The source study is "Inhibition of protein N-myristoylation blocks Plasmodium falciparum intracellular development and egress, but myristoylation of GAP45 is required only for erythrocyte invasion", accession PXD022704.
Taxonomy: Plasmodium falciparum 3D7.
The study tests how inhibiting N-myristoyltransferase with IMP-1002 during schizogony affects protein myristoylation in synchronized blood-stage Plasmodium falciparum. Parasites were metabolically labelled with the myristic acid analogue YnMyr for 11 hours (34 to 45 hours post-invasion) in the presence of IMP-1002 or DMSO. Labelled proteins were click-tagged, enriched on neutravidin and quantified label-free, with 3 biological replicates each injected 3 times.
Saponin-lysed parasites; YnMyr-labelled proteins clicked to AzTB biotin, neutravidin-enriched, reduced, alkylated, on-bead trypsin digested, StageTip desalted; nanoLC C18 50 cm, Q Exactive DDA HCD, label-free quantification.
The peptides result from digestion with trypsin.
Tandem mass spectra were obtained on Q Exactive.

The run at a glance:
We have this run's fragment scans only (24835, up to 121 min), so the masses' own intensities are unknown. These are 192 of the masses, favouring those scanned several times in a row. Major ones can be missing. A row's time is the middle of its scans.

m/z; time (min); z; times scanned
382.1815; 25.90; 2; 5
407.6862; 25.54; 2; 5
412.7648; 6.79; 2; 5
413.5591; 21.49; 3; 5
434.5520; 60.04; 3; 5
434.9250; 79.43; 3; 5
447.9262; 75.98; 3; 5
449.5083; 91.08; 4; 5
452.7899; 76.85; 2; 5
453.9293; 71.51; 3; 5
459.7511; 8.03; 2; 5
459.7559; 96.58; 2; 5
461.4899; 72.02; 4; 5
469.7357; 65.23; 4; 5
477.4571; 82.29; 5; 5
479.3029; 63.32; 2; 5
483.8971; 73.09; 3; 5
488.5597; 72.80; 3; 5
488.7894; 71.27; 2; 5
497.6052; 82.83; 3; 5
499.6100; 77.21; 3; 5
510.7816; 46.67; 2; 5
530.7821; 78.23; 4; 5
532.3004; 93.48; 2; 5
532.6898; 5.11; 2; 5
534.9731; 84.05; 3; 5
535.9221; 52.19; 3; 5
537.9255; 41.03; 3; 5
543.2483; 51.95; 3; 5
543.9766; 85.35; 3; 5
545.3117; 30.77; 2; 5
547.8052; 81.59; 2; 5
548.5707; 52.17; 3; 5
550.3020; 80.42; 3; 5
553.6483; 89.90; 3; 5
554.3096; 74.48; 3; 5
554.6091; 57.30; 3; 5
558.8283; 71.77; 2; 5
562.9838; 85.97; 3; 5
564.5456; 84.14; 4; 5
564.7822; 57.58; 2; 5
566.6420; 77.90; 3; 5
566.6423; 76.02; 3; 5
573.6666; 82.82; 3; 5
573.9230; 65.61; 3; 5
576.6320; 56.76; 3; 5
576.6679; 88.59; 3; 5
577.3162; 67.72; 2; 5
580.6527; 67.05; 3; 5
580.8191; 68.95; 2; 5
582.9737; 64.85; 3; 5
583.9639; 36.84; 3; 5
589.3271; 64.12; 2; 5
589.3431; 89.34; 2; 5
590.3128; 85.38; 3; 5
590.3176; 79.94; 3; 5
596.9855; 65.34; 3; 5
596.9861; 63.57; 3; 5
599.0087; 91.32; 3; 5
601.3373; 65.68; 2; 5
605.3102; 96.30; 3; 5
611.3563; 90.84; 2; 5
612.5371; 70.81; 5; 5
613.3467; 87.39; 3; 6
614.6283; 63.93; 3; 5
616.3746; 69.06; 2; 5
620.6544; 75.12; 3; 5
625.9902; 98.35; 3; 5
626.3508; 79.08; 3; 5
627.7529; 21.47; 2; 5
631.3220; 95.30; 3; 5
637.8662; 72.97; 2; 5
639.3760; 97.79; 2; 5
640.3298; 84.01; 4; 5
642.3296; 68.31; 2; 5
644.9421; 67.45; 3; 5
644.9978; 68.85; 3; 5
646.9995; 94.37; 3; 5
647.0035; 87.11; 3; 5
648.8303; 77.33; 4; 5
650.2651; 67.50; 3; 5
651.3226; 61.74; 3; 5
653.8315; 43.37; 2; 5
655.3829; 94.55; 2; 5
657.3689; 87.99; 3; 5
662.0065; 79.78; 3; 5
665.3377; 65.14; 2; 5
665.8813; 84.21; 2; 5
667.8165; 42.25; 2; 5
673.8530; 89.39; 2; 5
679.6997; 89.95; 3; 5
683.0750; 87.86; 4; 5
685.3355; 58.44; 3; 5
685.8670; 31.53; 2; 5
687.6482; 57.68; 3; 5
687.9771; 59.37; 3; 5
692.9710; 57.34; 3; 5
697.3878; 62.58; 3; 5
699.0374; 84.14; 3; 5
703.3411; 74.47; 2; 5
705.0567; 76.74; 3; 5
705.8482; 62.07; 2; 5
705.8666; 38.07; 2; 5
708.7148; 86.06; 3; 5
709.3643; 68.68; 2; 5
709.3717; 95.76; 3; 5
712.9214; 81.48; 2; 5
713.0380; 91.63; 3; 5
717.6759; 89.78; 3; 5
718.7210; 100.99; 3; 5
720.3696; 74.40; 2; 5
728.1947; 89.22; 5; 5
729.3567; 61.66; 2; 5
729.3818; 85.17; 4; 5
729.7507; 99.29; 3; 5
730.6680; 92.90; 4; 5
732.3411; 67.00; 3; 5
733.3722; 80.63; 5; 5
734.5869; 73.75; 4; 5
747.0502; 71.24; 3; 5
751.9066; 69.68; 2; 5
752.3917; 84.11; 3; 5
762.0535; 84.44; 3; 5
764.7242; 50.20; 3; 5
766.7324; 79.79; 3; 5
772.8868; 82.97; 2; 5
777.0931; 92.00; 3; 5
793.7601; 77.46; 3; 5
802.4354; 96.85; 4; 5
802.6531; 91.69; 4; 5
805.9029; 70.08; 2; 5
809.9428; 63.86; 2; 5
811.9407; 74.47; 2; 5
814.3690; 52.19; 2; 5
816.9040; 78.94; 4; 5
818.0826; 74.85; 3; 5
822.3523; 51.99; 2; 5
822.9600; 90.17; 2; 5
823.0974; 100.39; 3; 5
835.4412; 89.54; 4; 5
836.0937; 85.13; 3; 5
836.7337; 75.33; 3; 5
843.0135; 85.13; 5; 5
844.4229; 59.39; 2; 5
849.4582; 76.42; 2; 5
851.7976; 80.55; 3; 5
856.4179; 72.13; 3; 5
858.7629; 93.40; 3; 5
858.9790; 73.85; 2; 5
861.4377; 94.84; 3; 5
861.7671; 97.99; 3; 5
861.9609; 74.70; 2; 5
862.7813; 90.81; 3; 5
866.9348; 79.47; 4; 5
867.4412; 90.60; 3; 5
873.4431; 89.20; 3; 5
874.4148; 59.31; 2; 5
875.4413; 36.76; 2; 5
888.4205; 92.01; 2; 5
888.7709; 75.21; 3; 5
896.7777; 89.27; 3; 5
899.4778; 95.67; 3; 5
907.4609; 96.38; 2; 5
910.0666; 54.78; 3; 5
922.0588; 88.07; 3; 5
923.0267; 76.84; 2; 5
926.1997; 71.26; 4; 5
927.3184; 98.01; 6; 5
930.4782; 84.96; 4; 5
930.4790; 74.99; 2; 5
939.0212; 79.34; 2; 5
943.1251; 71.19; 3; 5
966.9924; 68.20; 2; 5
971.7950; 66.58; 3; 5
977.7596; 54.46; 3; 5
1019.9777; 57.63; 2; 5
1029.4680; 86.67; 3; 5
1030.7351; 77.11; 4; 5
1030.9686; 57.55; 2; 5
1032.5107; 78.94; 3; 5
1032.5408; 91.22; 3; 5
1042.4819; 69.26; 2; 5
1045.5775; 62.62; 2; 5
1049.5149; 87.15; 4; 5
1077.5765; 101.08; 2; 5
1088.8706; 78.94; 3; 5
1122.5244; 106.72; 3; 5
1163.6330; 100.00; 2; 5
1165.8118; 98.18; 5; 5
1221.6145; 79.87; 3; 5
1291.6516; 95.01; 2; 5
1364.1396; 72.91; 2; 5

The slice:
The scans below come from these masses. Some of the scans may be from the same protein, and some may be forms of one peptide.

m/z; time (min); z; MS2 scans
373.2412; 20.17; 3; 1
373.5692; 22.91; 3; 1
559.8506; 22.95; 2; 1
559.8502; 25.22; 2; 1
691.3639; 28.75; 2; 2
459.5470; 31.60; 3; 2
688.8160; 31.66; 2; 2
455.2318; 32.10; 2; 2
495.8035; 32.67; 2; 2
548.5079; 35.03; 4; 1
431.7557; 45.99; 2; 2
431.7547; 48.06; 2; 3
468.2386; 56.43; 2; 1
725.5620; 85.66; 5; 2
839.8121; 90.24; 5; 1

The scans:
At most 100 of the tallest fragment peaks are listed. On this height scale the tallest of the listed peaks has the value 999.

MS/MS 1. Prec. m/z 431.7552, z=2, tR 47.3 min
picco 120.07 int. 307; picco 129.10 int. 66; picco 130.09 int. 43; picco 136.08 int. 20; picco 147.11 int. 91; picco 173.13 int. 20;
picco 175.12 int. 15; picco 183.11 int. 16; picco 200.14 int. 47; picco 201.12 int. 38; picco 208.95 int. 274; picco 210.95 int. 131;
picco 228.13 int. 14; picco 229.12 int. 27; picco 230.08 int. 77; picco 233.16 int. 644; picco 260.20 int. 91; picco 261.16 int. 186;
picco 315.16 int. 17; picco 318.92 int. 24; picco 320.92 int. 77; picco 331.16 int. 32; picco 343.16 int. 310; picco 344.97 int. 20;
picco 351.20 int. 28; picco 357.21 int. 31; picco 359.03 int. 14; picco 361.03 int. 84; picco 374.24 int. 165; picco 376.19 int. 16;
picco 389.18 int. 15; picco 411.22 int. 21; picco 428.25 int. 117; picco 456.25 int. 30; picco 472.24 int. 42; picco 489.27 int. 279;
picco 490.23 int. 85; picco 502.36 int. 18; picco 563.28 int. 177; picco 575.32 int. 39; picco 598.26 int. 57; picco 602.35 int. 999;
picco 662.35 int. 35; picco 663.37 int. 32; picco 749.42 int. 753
Explained peaks: y1 +K (147.11); y2 +I (260.20); y5 +IN(deam)N (602.35); y6 +F (749.42); b2 +IF (261.16); b3 +I (374.24); b4 +N(deam) (489.27); y1-H2O (129.10); y1-NH3 (130.09); y3-NH3 (357.21); b4-NH3 (472.24); a2 (233.16); internal-NI-CO (200.14); internal-IN(deam)-CO (201.12); internal-NI (228.13); internal-IN(deam) (229.12); internal-N(deam)N (230.08); internal-IN(deam)N (343.16); internal-IN(deam)NI (456.25); internal-FIN(deam)N (490.23)
Likeliest peptide: IFIN(deam)NIK (85%); or IFLDNIK (10%)
The fragments do not clearly separate these candidates.
From: Merozoite surface protein 1 (MSP1, Q8I0U8)

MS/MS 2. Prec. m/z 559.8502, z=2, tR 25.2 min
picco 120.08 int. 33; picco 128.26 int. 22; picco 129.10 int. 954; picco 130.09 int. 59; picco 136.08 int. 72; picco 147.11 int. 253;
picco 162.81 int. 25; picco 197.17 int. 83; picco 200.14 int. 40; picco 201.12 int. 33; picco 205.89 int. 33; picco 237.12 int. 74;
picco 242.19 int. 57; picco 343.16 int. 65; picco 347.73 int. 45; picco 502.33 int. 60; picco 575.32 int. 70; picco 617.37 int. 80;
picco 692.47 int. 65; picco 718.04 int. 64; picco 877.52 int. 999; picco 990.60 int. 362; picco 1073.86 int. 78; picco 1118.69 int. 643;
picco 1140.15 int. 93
Explained peaks: y1 +K (147.11); y7 (877.52); y8 +I (990.60); b2 +KI (242.19); b4 +FI (502.33); b5 +N(deam) (617.37); y1-H2O (129.10); y1-NH3 (130.09); internal-IN(deam)N (343.16); imm(F) (120.08)
Likeliest peptide: KIFIN(deam)NIKK (90%); or KIFINN(deam)IKK (5%)
The doubt is over which residue is modified.
From: Merozoite surface protein 1 (MSP1, Q8I0U8)

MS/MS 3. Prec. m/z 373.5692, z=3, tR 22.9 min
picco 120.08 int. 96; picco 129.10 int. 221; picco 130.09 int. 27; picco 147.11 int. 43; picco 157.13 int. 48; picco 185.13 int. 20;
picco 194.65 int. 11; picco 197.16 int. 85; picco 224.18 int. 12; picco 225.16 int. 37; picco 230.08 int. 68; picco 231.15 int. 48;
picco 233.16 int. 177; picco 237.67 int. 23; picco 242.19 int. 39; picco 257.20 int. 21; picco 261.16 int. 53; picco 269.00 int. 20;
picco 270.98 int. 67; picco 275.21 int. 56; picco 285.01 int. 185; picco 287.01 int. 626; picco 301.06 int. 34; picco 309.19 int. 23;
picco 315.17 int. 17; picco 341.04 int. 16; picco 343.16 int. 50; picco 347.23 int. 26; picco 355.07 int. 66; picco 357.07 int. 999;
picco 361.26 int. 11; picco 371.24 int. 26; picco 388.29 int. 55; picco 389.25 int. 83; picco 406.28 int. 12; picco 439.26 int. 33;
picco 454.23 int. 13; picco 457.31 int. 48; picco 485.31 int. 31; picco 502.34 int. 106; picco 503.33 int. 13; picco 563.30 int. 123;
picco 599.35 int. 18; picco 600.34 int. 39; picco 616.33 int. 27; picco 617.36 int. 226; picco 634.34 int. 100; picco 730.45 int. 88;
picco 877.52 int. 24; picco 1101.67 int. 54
Same neutral mass as scan 2, at another charge, but 2 min earlier. A modification may sit on another residue here, which would move the fragments between the two sites. Shared peaks include scan 2's b2, b4 and y1.
Explained peaks: y1 +K (147.11); y2 +K (275.21); y3 +I (388.29); y3 2+ (194.65); y5 +NN(deam) (617.36); y5 2+ (309.19); y6 +I (730.45); y7 2+ +F (439.26); b2 +KI (242.19); b3 +F (389.25); b4 +I (502.34); y1-H2O (129.10); y1-NH3 (130.09); y2-H2O (257.20); y5-NH3 (600.34); b2-H2O (224.18); b2-NH3 (225.16); b3-H2O (371.24); b4-NH3 (485.31); b5-NH3 (599.35); a3 (361.26); internal-INN(deam) (343.16)
Likeliest peptide: KIFINN(deam)IKK (60%); or KIFIN(deam)NIKK (40%)
The doubt is over which residue is modified.
From: Merozoite surface protein 1 (MSP1, Q8I0U8)

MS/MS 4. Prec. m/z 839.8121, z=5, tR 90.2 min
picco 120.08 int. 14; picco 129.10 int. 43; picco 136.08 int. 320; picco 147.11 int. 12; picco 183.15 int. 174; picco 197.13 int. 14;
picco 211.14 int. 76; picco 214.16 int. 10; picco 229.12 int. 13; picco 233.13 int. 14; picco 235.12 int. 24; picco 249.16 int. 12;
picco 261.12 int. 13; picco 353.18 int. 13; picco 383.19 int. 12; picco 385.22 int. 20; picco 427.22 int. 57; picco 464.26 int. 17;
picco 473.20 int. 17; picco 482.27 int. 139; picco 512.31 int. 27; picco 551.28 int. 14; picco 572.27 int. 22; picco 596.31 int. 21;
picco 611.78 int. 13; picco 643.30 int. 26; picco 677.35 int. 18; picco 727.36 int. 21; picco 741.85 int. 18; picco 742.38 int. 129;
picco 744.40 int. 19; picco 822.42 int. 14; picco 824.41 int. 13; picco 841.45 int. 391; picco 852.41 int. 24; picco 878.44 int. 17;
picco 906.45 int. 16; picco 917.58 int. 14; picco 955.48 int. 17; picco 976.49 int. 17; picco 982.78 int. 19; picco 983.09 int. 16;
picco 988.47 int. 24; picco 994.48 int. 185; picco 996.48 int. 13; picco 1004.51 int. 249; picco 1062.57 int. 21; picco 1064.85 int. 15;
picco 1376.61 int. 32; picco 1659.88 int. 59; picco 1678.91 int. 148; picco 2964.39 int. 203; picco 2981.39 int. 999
Explained peaks: y1 +K (147.11); y3 +HT (385.22); y4 +P (482.27); y5 +N (596.31); y6 +M (727.36); y8 +DL (955.48); y12 (1376.61); y23 3+ (852.41); y27 (2981.39); y27 3+ (994.48); b2 +VP (197.13); b5 +YPN(deam) (572.27); b7 +GI (742.38); b8 +V (841.45); b9 +Y (1004.51); y1-H2O (129.10); y4-H2O (464.26); y4-NH3 2+ (233.13); y7-H2O (822.42); y27-NH3 (2964.39); b8-NH3 (824.41); internal-PL-CO (183.15); internal-PL (211.14); internal-DI (229.12); internal-PH (235.12); internal-PY (261.12); internal-PN(deam)GI (383.19); internal-PLTD (427.22); internal-PYPN(deam) (473.20); internal-PYPN(deam)GI (643.30); imm(Y) (136.08)
Likeliest peptide: VPYPN(deam)GIVYPLPLTDIHNSLAADNDKNSYGDLMNPHTK (85%)
From: Merozoite surface protein 1 (MSP1, Q8I0U8)

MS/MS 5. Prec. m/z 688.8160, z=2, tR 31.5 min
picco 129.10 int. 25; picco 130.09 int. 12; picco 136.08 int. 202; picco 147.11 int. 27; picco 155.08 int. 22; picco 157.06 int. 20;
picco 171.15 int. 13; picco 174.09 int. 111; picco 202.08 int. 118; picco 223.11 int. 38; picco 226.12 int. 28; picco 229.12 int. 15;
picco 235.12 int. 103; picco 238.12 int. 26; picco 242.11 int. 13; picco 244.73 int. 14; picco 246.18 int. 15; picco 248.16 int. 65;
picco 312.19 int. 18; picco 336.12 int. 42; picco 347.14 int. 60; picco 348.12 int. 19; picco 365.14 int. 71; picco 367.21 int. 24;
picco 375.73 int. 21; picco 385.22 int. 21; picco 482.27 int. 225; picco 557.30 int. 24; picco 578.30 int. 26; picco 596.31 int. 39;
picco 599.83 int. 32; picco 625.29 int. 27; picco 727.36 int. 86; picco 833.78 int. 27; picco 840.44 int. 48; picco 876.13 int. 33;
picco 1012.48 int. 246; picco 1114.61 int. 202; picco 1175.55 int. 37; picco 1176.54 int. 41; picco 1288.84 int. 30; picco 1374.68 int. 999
Compared with scan 4, the neutral mass is about 2818.41 Da lighter. The peaks in common include that scan's y1, y3, y4, y5 and y6.
Explained peaks: y1 +K (147.11); y2 +T (248.16); y3 +H (385.22); y4 +P (482.27); y5 +N (596.31); y6 +M (727.36); y7 +L (840.44); y9 +GD (1012.48); y10 +Y (1175.55); b2 +NS (202.08); b3 +Y (365.14); y1-H2O (129.10); y1-NH3 (130.09); y3-H2O (367.21); y5-H2O (578.30); b3-H2O (347.14); b3-NH3 (348.12); a2 (174.09); internal-PH (235.12); internal-YGD (336.12); imm(Y) (136.08)
Likeliest peptide: NSYGDLMNPHTK (99%)
From: Merozoite surface protein 1 (MSP1, Q8I0U8)

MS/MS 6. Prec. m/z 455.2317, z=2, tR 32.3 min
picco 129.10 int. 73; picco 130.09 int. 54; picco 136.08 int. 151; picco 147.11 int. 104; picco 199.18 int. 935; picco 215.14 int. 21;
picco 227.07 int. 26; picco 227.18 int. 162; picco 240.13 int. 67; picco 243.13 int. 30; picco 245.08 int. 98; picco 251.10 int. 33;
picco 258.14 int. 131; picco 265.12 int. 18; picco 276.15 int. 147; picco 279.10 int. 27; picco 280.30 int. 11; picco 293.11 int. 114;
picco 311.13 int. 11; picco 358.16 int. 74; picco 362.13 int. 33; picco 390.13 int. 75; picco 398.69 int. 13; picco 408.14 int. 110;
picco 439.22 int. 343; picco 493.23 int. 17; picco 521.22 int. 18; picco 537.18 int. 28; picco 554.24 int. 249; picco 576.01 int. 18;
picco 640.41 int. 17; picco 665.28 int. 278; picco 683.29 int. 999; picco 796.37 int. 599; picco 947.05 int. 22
Explained peaks: y1 +K (147.11); y2 +E (276.15); y3 +Y (439.22); y4 +D (554.24); y5 +E (683.29); y6 +L (796.37); y6 2+ (398.69); b2 +LL (227.18); y1-H2O (129.10); y1-NH3 (130.09); y2-H2O (258.14); y5-H2O (665.28); a2 (199.18); internal-LE-CO (215.14); internal-ED-H2O (227.07); internal-LE (243.13); internal-ED (245.08); internal-DY-CO (251.10); internal-YE-CO (265.12); internal-DY (279.10); internal-YE (293.11); internal-LED (358.16); internal-EDY-H2O (390.13); internal-EDY (408.14); internal-LEDY (521.22); internal-EDYE (537.18); imm(Y) (136.08)
Likeliest peptide: LLEDYEK (99%)
From: Merozoite surface protein 1 (MSP1, Q8I0U8)

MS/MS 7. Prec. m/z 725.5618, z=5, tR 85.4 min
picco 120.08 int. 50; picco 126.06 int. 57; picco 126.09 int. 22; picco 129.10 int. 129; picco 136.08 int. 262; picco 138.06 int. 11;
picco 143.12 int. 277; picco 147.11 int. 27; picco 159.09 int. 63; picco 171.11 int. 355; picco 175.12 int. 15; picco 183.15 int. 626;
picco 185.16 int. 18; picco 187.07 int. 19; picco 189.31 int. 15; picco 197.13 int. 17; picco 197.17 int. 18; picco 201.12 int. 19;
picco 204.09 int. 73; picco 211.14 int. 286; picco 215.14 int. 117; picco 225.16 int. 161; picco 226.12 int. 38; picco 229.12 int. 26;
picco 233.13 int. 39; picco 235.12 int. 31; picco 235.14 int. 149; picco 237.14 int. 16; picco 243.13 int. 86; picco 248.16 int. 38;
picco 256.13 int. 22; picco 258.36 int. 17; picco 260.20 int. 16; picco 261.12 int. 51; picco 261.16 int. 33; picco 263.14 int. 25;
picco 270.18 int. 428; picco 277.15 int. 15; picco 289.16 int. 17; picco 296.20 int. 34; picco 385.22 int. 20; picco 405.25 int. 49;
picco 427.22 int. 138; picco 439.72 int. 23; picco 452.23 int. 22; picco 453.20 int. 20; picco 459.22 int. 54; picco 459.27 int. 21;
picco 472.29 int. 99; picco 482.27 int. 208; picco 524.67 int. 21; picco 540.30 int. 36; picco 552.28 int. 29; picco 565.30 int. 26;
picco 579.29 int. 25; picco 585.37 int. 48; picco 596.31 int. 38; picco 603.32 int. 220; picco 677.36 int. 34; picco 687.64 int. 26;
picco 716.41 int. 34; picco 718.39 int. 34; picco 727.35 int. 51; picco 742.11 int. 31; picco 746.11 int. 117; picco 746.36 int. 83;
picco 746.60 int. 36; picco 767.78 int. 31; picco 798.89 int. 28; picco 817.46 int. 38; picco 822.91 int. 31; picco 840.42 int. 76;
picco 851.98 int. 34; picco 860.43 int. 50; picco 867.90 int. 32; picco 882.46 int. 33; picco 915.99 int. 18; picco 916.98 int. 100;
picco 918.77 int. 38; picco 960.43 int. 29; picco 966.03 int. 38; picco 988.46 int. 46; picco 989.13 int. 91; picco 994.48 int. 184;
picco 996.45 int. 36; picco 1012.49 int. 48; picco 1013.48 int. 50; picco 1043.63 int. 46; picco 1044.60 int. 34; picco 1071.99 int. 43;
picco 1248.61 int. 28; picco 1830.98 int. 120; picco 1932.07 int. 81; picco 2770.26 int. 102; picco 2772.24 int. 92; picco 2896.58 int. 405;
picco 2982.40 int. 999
Relative to scan 5, this peptide measures about 2247.16 Da heavier. Shared peaks include scan 5's y1, y2, y3, y4, y5, y6, y7 and y9.
Explained peaks: y1 +K (147.11); y2 +T (248.16); y3 +H (385.22); y4 +P (482.27); y5 +N (596.31); y6 +M (727.35); y7 +L (840.42); y9 +GD (1012.49); y17 2+ (960.43); y27 3+ (994.48); b2 +GI (171.11); b3 +V (270.18); b15 2+ (817.46); y1-H2O (129.10); y4-NH3 2+ (233.13); y5-NH3 (579.29); a2 (143.12); internal-PLTD (427.22); internal-IHNS (452.23); internal-PLTDI (540.30); internal-PLTDIH (677.36); imm(Y) (136.08)
Likeliest peptide: GIVYPLPLTDIHNSLAADNDKNSYGDLMNPHTK (90%)
From: Merozoite surface protein 1 (MSP1, Q8I0U8)

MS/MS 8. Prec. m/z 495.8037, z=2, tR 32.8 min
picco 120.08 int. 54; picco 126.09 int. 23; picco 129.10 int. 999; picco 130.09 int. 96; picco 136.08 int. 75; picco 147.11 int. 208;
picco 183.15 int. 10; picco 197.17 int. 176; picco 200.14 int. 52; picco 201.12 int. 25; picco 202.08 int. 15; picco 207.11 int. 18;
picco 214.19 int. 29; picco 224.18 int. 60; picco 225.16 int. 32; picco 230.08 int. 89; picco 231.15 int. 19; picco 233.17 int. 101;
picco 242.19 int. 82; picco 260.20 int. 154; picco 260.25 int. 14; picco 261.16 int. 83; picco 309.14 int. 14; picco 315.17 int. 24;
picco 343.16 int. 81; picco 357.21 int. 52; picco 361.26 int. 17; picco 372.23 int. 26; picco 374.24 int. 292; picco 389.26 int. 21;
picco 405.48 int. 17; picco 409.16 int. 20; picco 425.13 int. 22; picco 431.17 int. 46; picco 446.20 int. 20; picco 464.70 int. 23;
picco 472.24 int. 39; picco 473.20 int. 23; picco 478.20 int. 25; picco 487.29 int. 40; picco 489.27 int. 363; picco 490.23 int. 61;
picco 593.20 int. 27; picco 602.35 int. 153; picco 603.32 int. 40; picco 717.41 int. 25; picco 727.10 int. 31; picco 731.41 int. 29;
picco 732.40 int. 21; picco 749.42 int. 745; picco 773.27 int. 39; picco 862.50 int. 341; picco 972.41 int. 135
Against scan 2, this peptide measures about 128.09 Da lighter. The peaks in common include scan 2's b2 and y1. Shifted by that mass: that scan's y7 to 749.42 (y6 here), y8 to 862.50 (y7 here).
Explained peaks: y1 +K (147.11); y2 +I (260.20); y3 +N (374.24); y4 +N(deam) (489.27); y5 +I (602.35); y6 +F (749.42); y7 +I (862.50); b2 +KI (242.19); b3 +F (389.26); b6 +IN(deam)N (731.41); y1-H2O (129.10); y1-NH3 (130.09); y3-NH3 (357.21); y4-NH3 (472.24); y6-NH3 (732.40); b2-H2O (224.18); b2-NH3 (225.16); b3-NH3 (372.23); a2 (214.19); a3 (361.26); prec-NH3 2+ (487.29); internal-N(deam)N-CO (202.08); internal-N(deam)N (230.08); internal-IF-CO (233.17); internal-IF (261.16); internal-IN(deam)N (343.16); internal-FIN(deam)N (490.23); imm(F) (120.08)
Likeliest peptide: KIFIN(deam)NIK (98%)
From: Merozoite surface protein 1 (MSP1, Q8I0U8)

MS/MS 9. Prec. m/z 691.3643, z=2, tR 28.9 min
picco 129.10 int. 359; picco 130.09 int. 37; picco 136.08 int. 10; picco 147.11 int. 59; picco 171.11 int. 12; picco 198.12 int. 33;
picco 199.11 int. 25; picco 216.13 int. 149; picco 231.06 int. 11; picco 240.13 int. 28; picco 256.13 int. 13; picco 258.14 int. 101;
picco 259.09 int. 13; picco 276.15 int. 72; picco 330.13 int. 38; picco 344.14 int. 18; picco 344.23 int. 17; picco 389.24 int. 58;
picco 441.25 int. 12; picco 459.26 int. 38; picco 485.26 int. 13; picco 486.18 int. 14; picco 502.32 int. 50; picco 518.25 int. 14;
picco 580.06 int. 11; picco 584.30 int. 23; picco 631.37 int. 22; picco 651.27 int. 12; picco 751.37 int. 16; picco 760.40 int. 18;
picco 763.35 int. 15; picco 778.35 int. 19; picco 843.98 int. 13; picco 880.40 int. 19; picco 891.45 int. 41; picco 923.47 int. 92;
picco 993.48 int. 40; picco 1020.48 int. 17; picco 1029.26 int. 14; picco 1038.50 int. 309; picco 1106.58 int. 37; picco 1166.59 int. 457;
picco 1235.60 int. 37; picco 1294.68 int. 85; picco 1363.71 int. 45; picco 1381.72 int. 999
Explained peaks: y1 +K (147.11); y2 +E (276.15); y3 +L (389.24); y4 +L (502.32); y5 +E (631.37); y6 +E (760.40); y7 +Y (923.47); y8 +D (1038.50); y9 +K (1166.59); y10 +K (1294.68); b2 +SK (216.13); b3 +K (344.23); b4 +D (459.26); b6 +YE (751.37); b7 +E (880.40); b8 +L (993.48); b9 +L (1106.58); b10 +E (1235.60); y1-NH3 (130.09); y2-H2O (258.14); y8-H2O (1020.48); b2-H2O (198.12); b2-NH3 (199.11); b4-H2O (441.25); prec (1381.72); internal-EE (259.09); internal-EELL (485.26); imm(Y) (136.08)
Likeliest peptide: SKKDYEELLEK (99%)
From: Merozoite surface protein 1 (MSP1, Q8I0U8)

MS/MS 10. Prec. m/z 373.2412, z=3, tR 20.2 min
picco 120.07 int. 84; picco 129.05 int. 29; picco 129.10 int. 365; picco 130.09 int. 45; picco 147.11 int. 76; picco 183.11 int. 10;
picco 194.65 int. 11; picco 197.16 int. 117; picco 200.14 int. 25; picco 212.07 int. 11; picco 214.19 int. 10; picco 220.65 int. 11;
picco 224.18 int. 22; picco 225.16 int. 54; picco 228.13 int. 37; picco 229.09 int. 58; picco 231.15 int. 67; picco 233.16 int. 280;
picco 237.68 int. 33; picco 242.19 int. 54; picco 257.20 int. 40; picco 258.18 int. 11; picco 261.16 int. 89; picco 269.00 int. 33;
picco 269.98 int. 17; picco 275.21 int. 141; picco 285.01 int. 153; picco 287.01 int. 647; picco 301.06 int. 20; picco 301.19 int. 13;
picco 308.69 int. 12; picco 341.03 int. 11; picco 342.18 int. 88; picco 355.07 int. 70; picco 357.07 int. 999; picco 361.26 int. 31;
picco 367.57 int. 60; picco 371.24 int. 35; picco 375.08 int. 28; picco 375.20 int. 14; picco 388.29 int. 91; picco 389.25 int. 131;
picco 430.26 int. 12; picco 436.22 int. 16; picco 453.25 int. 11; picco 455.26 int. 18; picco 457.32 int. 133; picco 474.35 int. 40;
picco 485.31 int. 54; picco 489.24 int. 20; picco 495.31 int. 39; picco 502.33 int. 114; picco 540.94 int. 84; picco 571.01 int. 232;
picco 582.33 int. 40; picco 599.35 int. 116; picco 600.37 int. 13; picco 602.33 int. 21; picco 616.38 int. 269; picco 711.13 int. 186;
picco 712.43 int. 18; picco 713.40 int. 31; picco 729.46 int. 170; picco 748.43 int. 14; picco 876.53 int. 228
Against scan 2, the neutral mass is about 0.98 Da lighter. Shared peaks include that scan's b2, b4 and y1. Moved by the same mass: scan 2's b5 to 616.38, y7 to 876.53.
Explained peaks: y1 +K (147.11); y2 +K (275.21); y3 +I (388.29); y3 2+ (194.65); y6 +INN (729.46); y7 +F (876.53); y8 2+ +I (495.31); b2 +KI (242.19); b3 +F (389.25); b4 +I (502.33); b5 +N (616.38); b5 2+ (308.69); y1-H2O (129.10); y1-NH3 (130.09); y2-H2O (257.20); y2-NH3 (258.18); y6-NH3 (712.43); y7-NH3 2+ (430.26); b2-H2O (224.18); b2-NH3 (225.16); b3-H2O (371.24); b4-NH3 (485.31); b5-NH3 (599.35); b6-NH3 (713.40); a2 (214.19); a3 (361.26); a4 (474.35); prec-NH3 3+ (367.57); internal-INN (342.18); internal-FIN (375.20); internal-INNI (455.26); internal-FINN (489.24)
Likeliest peptide: KIFINNIKK (99%)
From: Merozoite surface protein 1 (MSP1, Q8I0U8)

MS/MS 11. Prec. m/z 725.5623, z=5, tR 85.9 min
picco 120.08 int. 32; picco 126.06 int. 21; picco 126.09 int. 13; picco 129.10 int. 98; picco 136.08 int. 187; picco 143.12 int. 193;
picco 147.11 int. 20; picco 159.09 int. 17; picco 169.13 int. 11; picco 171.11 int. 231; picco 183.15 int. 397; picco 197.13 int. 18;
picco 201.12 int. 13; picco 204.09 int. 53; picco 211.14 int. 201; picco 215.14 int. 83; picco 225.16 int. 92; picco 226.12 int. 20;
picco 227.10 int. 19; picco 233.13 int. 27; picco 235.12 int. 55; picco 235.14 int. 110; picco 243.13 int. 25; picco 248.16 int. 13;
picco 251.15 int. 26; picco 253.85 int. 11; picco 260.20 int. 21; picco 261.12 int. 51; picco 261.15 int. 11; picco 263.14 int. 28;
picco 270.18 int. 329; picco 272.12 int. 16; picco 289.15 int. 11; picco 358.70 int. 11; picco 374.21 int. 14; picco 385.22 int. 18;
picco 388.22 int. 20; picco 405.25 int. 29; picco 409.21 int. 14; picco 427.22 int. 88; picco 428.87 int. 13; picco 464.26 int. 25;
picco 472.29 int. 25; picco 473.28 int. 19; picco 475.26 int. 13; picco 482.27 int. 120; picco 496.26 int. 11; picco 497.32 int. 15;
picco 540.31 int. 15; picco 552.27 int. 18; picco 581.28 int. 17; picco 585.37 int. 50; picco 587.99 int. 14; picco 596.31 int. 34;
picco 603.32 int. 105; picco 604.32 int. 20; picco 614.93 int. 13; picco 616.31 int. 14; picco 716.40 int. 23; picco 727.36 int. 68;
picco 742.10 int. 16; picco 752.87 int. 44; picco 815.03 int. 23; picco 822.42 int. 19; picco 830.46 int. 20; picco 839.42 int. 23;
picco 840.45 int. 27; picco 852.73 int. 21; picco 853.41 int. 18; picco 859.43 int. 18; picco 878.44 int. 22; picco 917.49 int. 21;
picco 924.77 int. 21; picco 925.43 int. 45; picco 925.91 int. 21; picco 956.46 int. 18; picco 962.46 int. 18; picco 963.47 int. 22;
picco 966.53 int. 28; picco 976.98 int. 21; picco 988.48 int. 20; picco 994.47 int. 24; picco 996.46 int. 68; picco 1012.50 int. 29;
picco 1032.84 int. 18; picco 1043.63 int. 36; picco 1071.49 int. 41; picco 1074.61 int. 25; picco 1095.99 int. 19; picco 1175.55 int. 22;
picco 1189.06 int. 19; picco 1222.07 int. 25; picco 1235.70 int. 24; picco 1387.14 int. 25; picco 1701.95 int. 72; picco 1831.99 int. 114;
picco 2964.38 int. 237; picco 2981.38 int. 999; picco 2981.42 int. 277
The same precursor as scan 7. The peaks in common include scan 7's y1, y2, y3, y4, y5, y6, y9 and y27 3+.
Explained peaks: y1 +K (147.11); y2 +T (248.16); y3 +H (385.22); y4 +P (482.27); y5 +N (596.31); y6 +M (727.36); y7 +L (840.45); y9 +GD (1012.50); y10 +Y (1175.55); y13 2+ +KNS (752.87); y20 2+ (1095.99); y27 (2981.42); y27 3+ (994.47); b2 +GI (171.11); b3 +V (270.18); y1-H2O (129.10); y4-H2O (464.26); y4-NH3 2+ (233.13); y7-H2O (822.42); y27-NH3 (2964.38); a2 (143.12); internal-YPL (374.21); internal-PLTD (427.22); internal-IVYP (473.28); internal-PLTDI (540.31); imm(Y) (136.08)
Likeliest peptide: GIVYPLPLTDIHNSLAADNDKNSYGDLMNPHTK (90%)
From: Merozoite surface protein 1 (MSP1, Q8I0U8)

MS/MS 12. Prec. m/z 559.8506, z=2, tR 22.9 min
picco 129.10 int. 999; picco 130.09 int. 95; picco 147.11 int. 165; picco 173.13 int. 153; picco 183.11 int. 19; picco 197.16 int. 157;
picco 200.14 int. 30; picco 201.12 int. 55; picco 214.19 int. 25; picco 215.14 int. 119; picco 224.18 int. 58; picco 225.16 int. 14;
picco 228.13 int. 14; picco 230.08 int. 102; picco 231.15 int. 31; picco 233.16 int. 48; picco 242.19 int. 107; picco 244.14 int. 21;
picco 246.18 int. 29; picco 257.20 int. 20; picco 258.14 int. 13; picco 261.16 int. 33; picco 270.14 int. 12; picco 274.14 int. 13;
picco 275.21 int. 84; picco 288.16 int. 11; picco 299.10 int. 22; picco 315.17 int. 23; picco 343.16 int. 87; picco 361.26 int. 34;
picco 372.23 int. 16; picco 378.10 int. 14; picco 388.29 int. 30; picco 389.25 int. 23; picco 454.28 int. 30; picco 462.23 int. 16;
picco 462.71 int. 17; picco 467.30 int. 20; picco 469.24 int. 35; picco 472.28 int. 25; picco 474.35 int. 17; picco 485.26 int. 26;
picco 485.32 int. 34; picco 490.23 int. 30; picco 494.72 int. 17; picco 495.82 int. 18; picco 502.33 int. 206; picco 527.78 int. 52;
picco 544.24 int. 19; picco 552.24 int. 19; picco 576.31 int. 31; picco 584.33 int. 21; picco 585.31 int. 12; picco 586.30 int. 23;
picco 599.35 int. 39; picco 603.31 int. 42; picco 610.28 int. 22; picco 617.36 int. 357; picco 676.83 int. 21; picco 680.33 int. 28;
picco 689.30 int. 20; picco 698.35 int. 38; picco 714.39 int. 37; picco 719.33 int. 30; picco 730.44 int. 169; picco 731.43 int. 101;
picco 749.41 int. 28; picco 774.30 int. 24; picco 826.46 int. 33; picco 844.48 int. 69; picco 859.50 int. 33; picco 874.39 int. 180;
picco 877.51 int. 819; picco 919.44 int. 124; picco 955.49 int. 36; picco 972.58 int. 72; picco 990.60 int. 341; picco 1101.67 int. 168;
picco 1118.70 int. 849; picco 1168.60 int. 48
Same precursor as scan 2, but 2 min earlier. Shared peaks include scan 2's b2, b4, b5, y1, y7 and y8.
Explained peaks: y1 +K (147.11); y2 +K (275.21); y3 +I (388.29); y6 +IN(deam)N (730.44); y7 +F (877.51); y8 +I (990.60); b2 +KI (242.19); b3 +F (389.25); b4 +I (502.33); b5 +N(deam) (617.36); b8 +NIK (972.58); y1-H2O (129.10); y1-NH3 (130.09); y2-H2O (257.20); b2-H2O (224.18); b2-NH3 (225.16); b3-NH3 (372.23); b5-H2O (599.35); b6-NH3 (714.39); a2 (214.19); a3 (361.26); prec (1118.70); internal-IN(deam)N (343.16); internal-FIN(deam)N (490.23)
Likeliest peptide: KIFIN(deam)NIKK (98%)
From: Merozoite surface protein 1 (MSP1, Q8I0U8)

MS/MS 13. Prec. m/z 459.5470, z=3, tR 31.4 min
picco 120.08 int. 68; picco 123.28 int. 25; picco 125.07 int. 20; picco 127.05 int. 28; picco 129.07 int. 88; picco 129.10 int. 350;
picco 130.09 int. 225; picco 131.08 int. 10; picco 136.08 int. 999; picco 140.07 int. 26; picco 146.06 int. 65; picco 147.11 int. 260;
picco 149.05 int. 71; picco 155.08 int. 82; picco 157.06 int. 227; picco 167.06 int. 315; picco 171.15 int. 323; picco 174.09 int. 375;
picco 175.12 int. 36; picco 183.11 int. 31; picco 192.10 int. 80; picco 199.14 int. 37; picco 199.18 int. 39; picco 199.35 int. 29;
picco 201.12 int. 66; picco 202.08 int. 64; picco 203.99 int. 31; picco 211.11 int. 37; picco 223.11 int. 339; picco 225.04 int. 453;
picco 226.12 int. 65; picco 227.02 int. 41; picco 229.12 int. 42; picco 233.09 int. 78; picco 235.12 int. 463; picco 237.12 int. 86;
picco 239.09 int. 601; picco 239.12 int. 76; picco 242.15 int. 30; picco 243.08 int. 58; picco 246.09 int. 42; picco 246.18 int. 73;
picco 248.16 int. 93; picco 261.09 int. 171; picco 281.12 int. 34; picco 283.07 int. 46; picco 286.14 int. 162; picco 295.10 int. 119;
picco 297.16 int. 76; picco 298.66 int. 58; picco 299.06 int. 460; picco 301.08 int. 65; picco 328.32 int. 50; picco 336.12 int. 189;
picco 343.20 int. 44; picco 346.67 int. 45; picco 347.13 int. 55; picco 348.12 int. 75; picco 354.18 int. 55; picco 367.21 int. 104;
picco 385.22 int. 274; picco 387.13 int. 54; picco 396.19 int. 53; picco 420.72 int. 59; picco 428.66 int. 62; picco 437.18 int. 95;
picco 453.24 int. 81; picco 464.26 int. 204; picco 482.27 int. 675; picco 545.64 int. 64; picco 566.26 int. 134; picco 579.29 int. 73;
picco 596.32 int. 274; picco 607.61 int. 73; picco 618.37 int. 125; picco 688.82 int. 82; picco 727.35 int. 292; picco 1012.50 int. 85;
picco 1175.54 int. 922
The same neutral mass as scan 5, at another charge and at about the same time. Shared peaks include scan 5's b2, y1, y2, y3, y4, y5, y6 and y10.
Explained peaks: y1 +K (147.11); y2 +T (248.16); y3 +H (385.22); y4 +P (482.27); y5 +N (596.32); y5 2+ (298.66); y6 +M (727.35); y7 2+ +L (420.72); y10 +YGD (1175.54); b2 +NS (202.08); y1-H2O (129.10); y1-NH3 (130.09); y3-H2O (367.21); y4-H2O (464.26); y5-NH3 (579.29); b3-H2O (347.13); b3-NH3 (348.12); a2 (174.09); internal-DL-CO (201.12); internal-DL (229.12); internal-PH (235.12); internal-HT (239.12); internal-MN (246.09); internal-GDL (286.14); internal-YGD (336.12); imm(Y) (136.08)
Likeliest peptide: NSYGDLMNPHTK (99%)
From: Merozoite surface protein 1 (MSP1, Q8I0U8)

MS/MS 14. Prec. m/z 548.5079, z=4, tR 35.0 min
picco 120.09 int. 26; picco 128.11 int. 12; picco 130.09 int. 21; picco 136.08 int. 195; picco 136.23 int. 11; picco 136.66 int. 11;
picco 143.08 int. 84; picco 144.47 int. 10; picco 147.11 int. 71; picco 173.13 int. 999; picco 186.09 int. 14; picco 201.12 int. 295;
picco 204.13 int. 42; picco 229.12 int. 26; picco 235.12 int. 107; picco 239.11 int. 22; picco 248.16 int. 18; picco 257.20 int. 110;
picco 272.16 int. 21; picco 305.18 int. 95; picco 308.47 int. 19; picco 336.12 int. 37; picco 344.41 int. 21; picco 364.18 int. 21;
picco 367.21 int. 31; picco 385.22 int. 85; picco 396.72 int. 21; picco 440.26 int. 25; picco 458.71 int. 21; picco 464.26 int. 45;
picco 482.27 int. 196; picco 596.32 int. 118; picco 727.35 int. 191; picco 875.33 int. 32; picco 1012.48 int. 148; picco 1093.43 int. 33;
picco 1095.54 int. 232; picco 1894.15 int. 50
Against scan 13, this peptide measures about 814.38 Da heavier. Shared peaks include scan 13's y1, y2, y3, y4, y5 and y6.
Explained peaks: y1 +K (147.11); y2 +T (248.16); y3 +H (385.22); y4 +P (482.27); y5 +N (596.32); y6 +M (727.35); y6 2+ (364.18); y9 +GDL (1012.48); b2 +SL (201.12); b3 +A (272.16); y1-NH3 (130.09); y3-H2O (367.21); y4-H2O (464.26); a2 (173.13); internal-AA (143.08); internal-DL (229.12); internal-PH (235.12); internal-HT (239.11); internal-YGD (336.12); imm(Y) (136.08)
Likeliest peptide: SLAADNDKNSYGDLMNPHTK (90%)
From: Merozoite surface protein 1 (MSP1, Q8I0U8)

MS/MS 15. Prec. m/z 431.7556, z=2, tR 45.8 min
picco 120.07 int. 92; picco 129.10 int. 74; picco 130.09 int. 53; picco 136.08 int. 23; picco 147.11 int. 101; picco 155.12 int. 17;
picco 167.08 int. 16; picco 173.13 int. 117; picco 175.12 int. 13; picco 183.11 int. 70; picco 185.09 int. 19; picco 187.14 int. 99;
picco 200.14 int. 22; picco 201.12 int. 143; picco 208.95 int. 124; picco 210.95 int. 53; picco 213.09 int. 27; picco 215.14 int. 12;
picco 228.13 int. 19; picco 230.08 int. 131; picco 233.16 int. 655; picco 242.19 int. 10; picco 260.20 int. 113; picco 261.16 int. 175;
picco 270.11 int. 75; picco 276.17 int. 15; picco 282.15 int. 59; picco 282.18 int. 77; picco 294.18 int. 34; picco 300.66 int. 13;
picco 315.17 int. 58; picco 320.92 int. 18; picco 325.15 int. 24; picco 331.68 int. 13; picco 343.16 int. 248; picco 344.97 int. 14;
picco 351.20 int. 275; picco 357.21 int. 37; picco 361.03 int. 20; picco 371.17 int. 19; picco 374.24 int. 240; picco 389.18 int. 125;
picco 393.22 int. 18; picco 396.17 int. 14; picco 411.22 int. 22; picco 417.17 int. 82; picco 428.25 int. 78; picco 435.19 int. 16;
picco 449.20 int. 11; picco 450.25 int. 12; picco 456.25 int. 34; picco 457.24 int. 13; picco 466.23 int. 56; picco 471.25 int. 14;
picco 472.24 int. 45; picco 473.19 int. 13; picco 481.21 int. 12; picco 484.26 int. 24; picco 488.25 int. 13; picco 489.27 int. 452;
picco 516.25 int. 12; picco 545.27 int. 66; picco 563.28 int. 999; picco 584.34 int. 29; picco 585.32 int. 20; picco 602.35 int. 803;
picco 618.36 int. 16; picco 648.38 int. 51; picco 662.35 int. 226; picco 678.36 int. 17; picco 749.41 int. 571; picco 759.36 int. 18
The same precursor as scan 1. The peaks in common include scan 1's b2, b3, b4, y1, y2, y5 and y6.
Explained peaks: y1 +K (147.11); y2 +I (260.20); y5 +IN(deam)N (602.35); y6 +F (749.41); b2 +IF (261.16); b3 +I (374.24); b4 +N(deam) (489.27); y1-H2O (129.10); y1-NH3 (130.09); y2-H2O (242.19); y3-NH3 (357.21); y5-NH3 (585.32); b4-H2O (471.25); b4-NH3 (472.24); a2 (233.16); internal-NI-CO (200.14); internal-NI (228.13); internal-N(deam)N (230.08); internal-IN(deam)N (343.16); internal-IN(deam)NI (456.25)
Likeliest peptide: IFIN(deam)NIK (80%); or IFLDNIK (10%)
The fragments do not clearly separate these candidates.
From: Merozoite surface protein 1 (MSP1, Q8I0U8), if the peptide is right

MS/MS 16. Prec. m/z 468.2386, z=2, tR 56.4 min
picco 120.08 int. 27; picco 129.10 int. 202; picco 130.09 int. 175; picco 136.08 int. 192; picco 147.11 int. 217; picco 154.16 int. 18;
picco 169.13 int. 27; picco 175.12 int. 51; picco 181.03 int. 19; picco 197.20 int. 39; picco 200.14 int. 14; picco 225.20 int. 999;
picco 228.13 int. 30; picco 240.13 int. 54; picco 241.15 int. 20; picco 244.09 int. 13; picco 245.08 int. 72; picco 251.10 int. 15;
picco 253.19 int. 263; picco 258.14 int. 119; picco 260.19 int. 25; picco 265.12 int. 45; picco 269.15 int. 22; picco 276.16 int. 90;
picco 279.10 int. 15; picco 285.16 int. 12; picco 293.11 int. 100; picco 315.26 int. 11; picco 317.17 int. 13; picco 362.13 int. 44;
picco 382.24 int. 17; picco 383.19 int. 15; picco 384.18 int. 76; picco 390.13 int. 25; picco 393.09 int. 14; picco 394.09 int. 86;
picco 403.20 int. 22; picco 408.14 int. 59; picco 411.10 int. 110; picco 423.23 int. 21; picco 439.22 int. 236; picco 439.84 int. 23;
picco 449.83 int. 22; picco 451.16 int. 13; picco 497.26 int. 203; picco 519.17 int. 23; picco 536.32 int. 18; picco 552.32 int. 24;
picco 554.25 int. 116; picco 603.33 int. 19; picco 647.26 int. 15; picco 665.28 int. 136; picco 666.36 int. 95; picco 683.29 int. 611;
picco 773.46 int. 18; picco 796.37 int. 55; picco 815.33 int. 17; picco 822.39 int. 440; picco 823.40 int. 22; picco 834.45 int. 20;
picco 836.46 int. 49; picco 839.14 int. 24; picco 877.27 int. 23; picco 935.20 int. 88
Against scan 6, the neutral mass is about 26.01 Da heavier. Recurring here: scan 6's y1, y2, y3, y4, y5 and y6. Moved by the same mass: that scan's b2 to 253.19.
Explained peaks: y1 +K (147.11); y2 +E (276.16); y3 +Y (439.22); y4 +D (554.25); y5 +E (683.29); y6 +L (796.37); b2 +(+26)-LL (253.19); b3 +E (382.24); b4 +D (497.26); y1-H2O (129.10); y1-NH3 (130.09); y2-H2O (258.14); y5-H2O (665.28); a2 (225.20); internal-ED (245.08); internal-DY-CO (251.10); internal-YE-CO (265.12); internal-DY (279.10); internal-YE (293.11); internal-EDY-H2O (390.13); internal-EDY (408.14); imm(Y) (136.08)
Likeliest peptide: (+26)-LLEDYEK (85%)
From: Merozoite surface protein 1 (MSP1, Q8I0U8)

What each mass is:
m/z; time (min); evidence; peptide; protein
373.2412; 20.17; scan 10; KIFINNIKK; MSP1
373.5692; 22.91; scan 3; KIFINN(deam)IKK (site uncertain); MSP1
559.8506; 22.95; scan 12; KIFIN(deam)NIKK; MSP1
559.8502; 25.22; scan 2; KIFIN(deam)NIKK (site uncertain); MSP1
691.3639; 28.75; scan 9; SKKDYEELLEK; MSP1
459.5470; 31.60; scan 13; NSYGDLMNPHTK; MSP1
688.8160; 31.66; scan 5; NSYGDLMNPHTK; MSP1
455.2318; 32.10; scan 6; LLEDYEK; MSP1
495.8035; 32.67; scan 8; KIFIN(deam)NIK; MSP1
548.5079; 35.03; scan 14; SLAADNDKNSYGDLMNPHTK; MSP1
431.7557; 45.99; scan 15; IFIN(deam)NIK (uncertain); MSP1, if the peptide is right
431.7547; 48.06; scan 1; IFIN(deam)NIK; MSP1
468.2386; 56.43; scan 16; (+26)-LLEDYEK; MSP1
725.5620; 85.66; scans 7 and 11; GIVYPLPLTDIHNSLAADNDKNSYGDLMNPHTK; MSP1
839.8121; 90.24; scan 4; VPYPN(deam)GIVYPLPLTDIHNSLAADNDKNSYGDLMNPHTK; MSP1

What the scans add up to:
- Scans 1, 2, 3, 4, 5, 6, 7, 8, 9, 10, 11, 12, 13, 14 and 16: 9 peptides of Merozoite surface protein 1 (MSP1, Q8I0U8). These scans cover residues 419-456, 471-479 and 498-515 of its 1720 residues. Scan 15 may belong here too.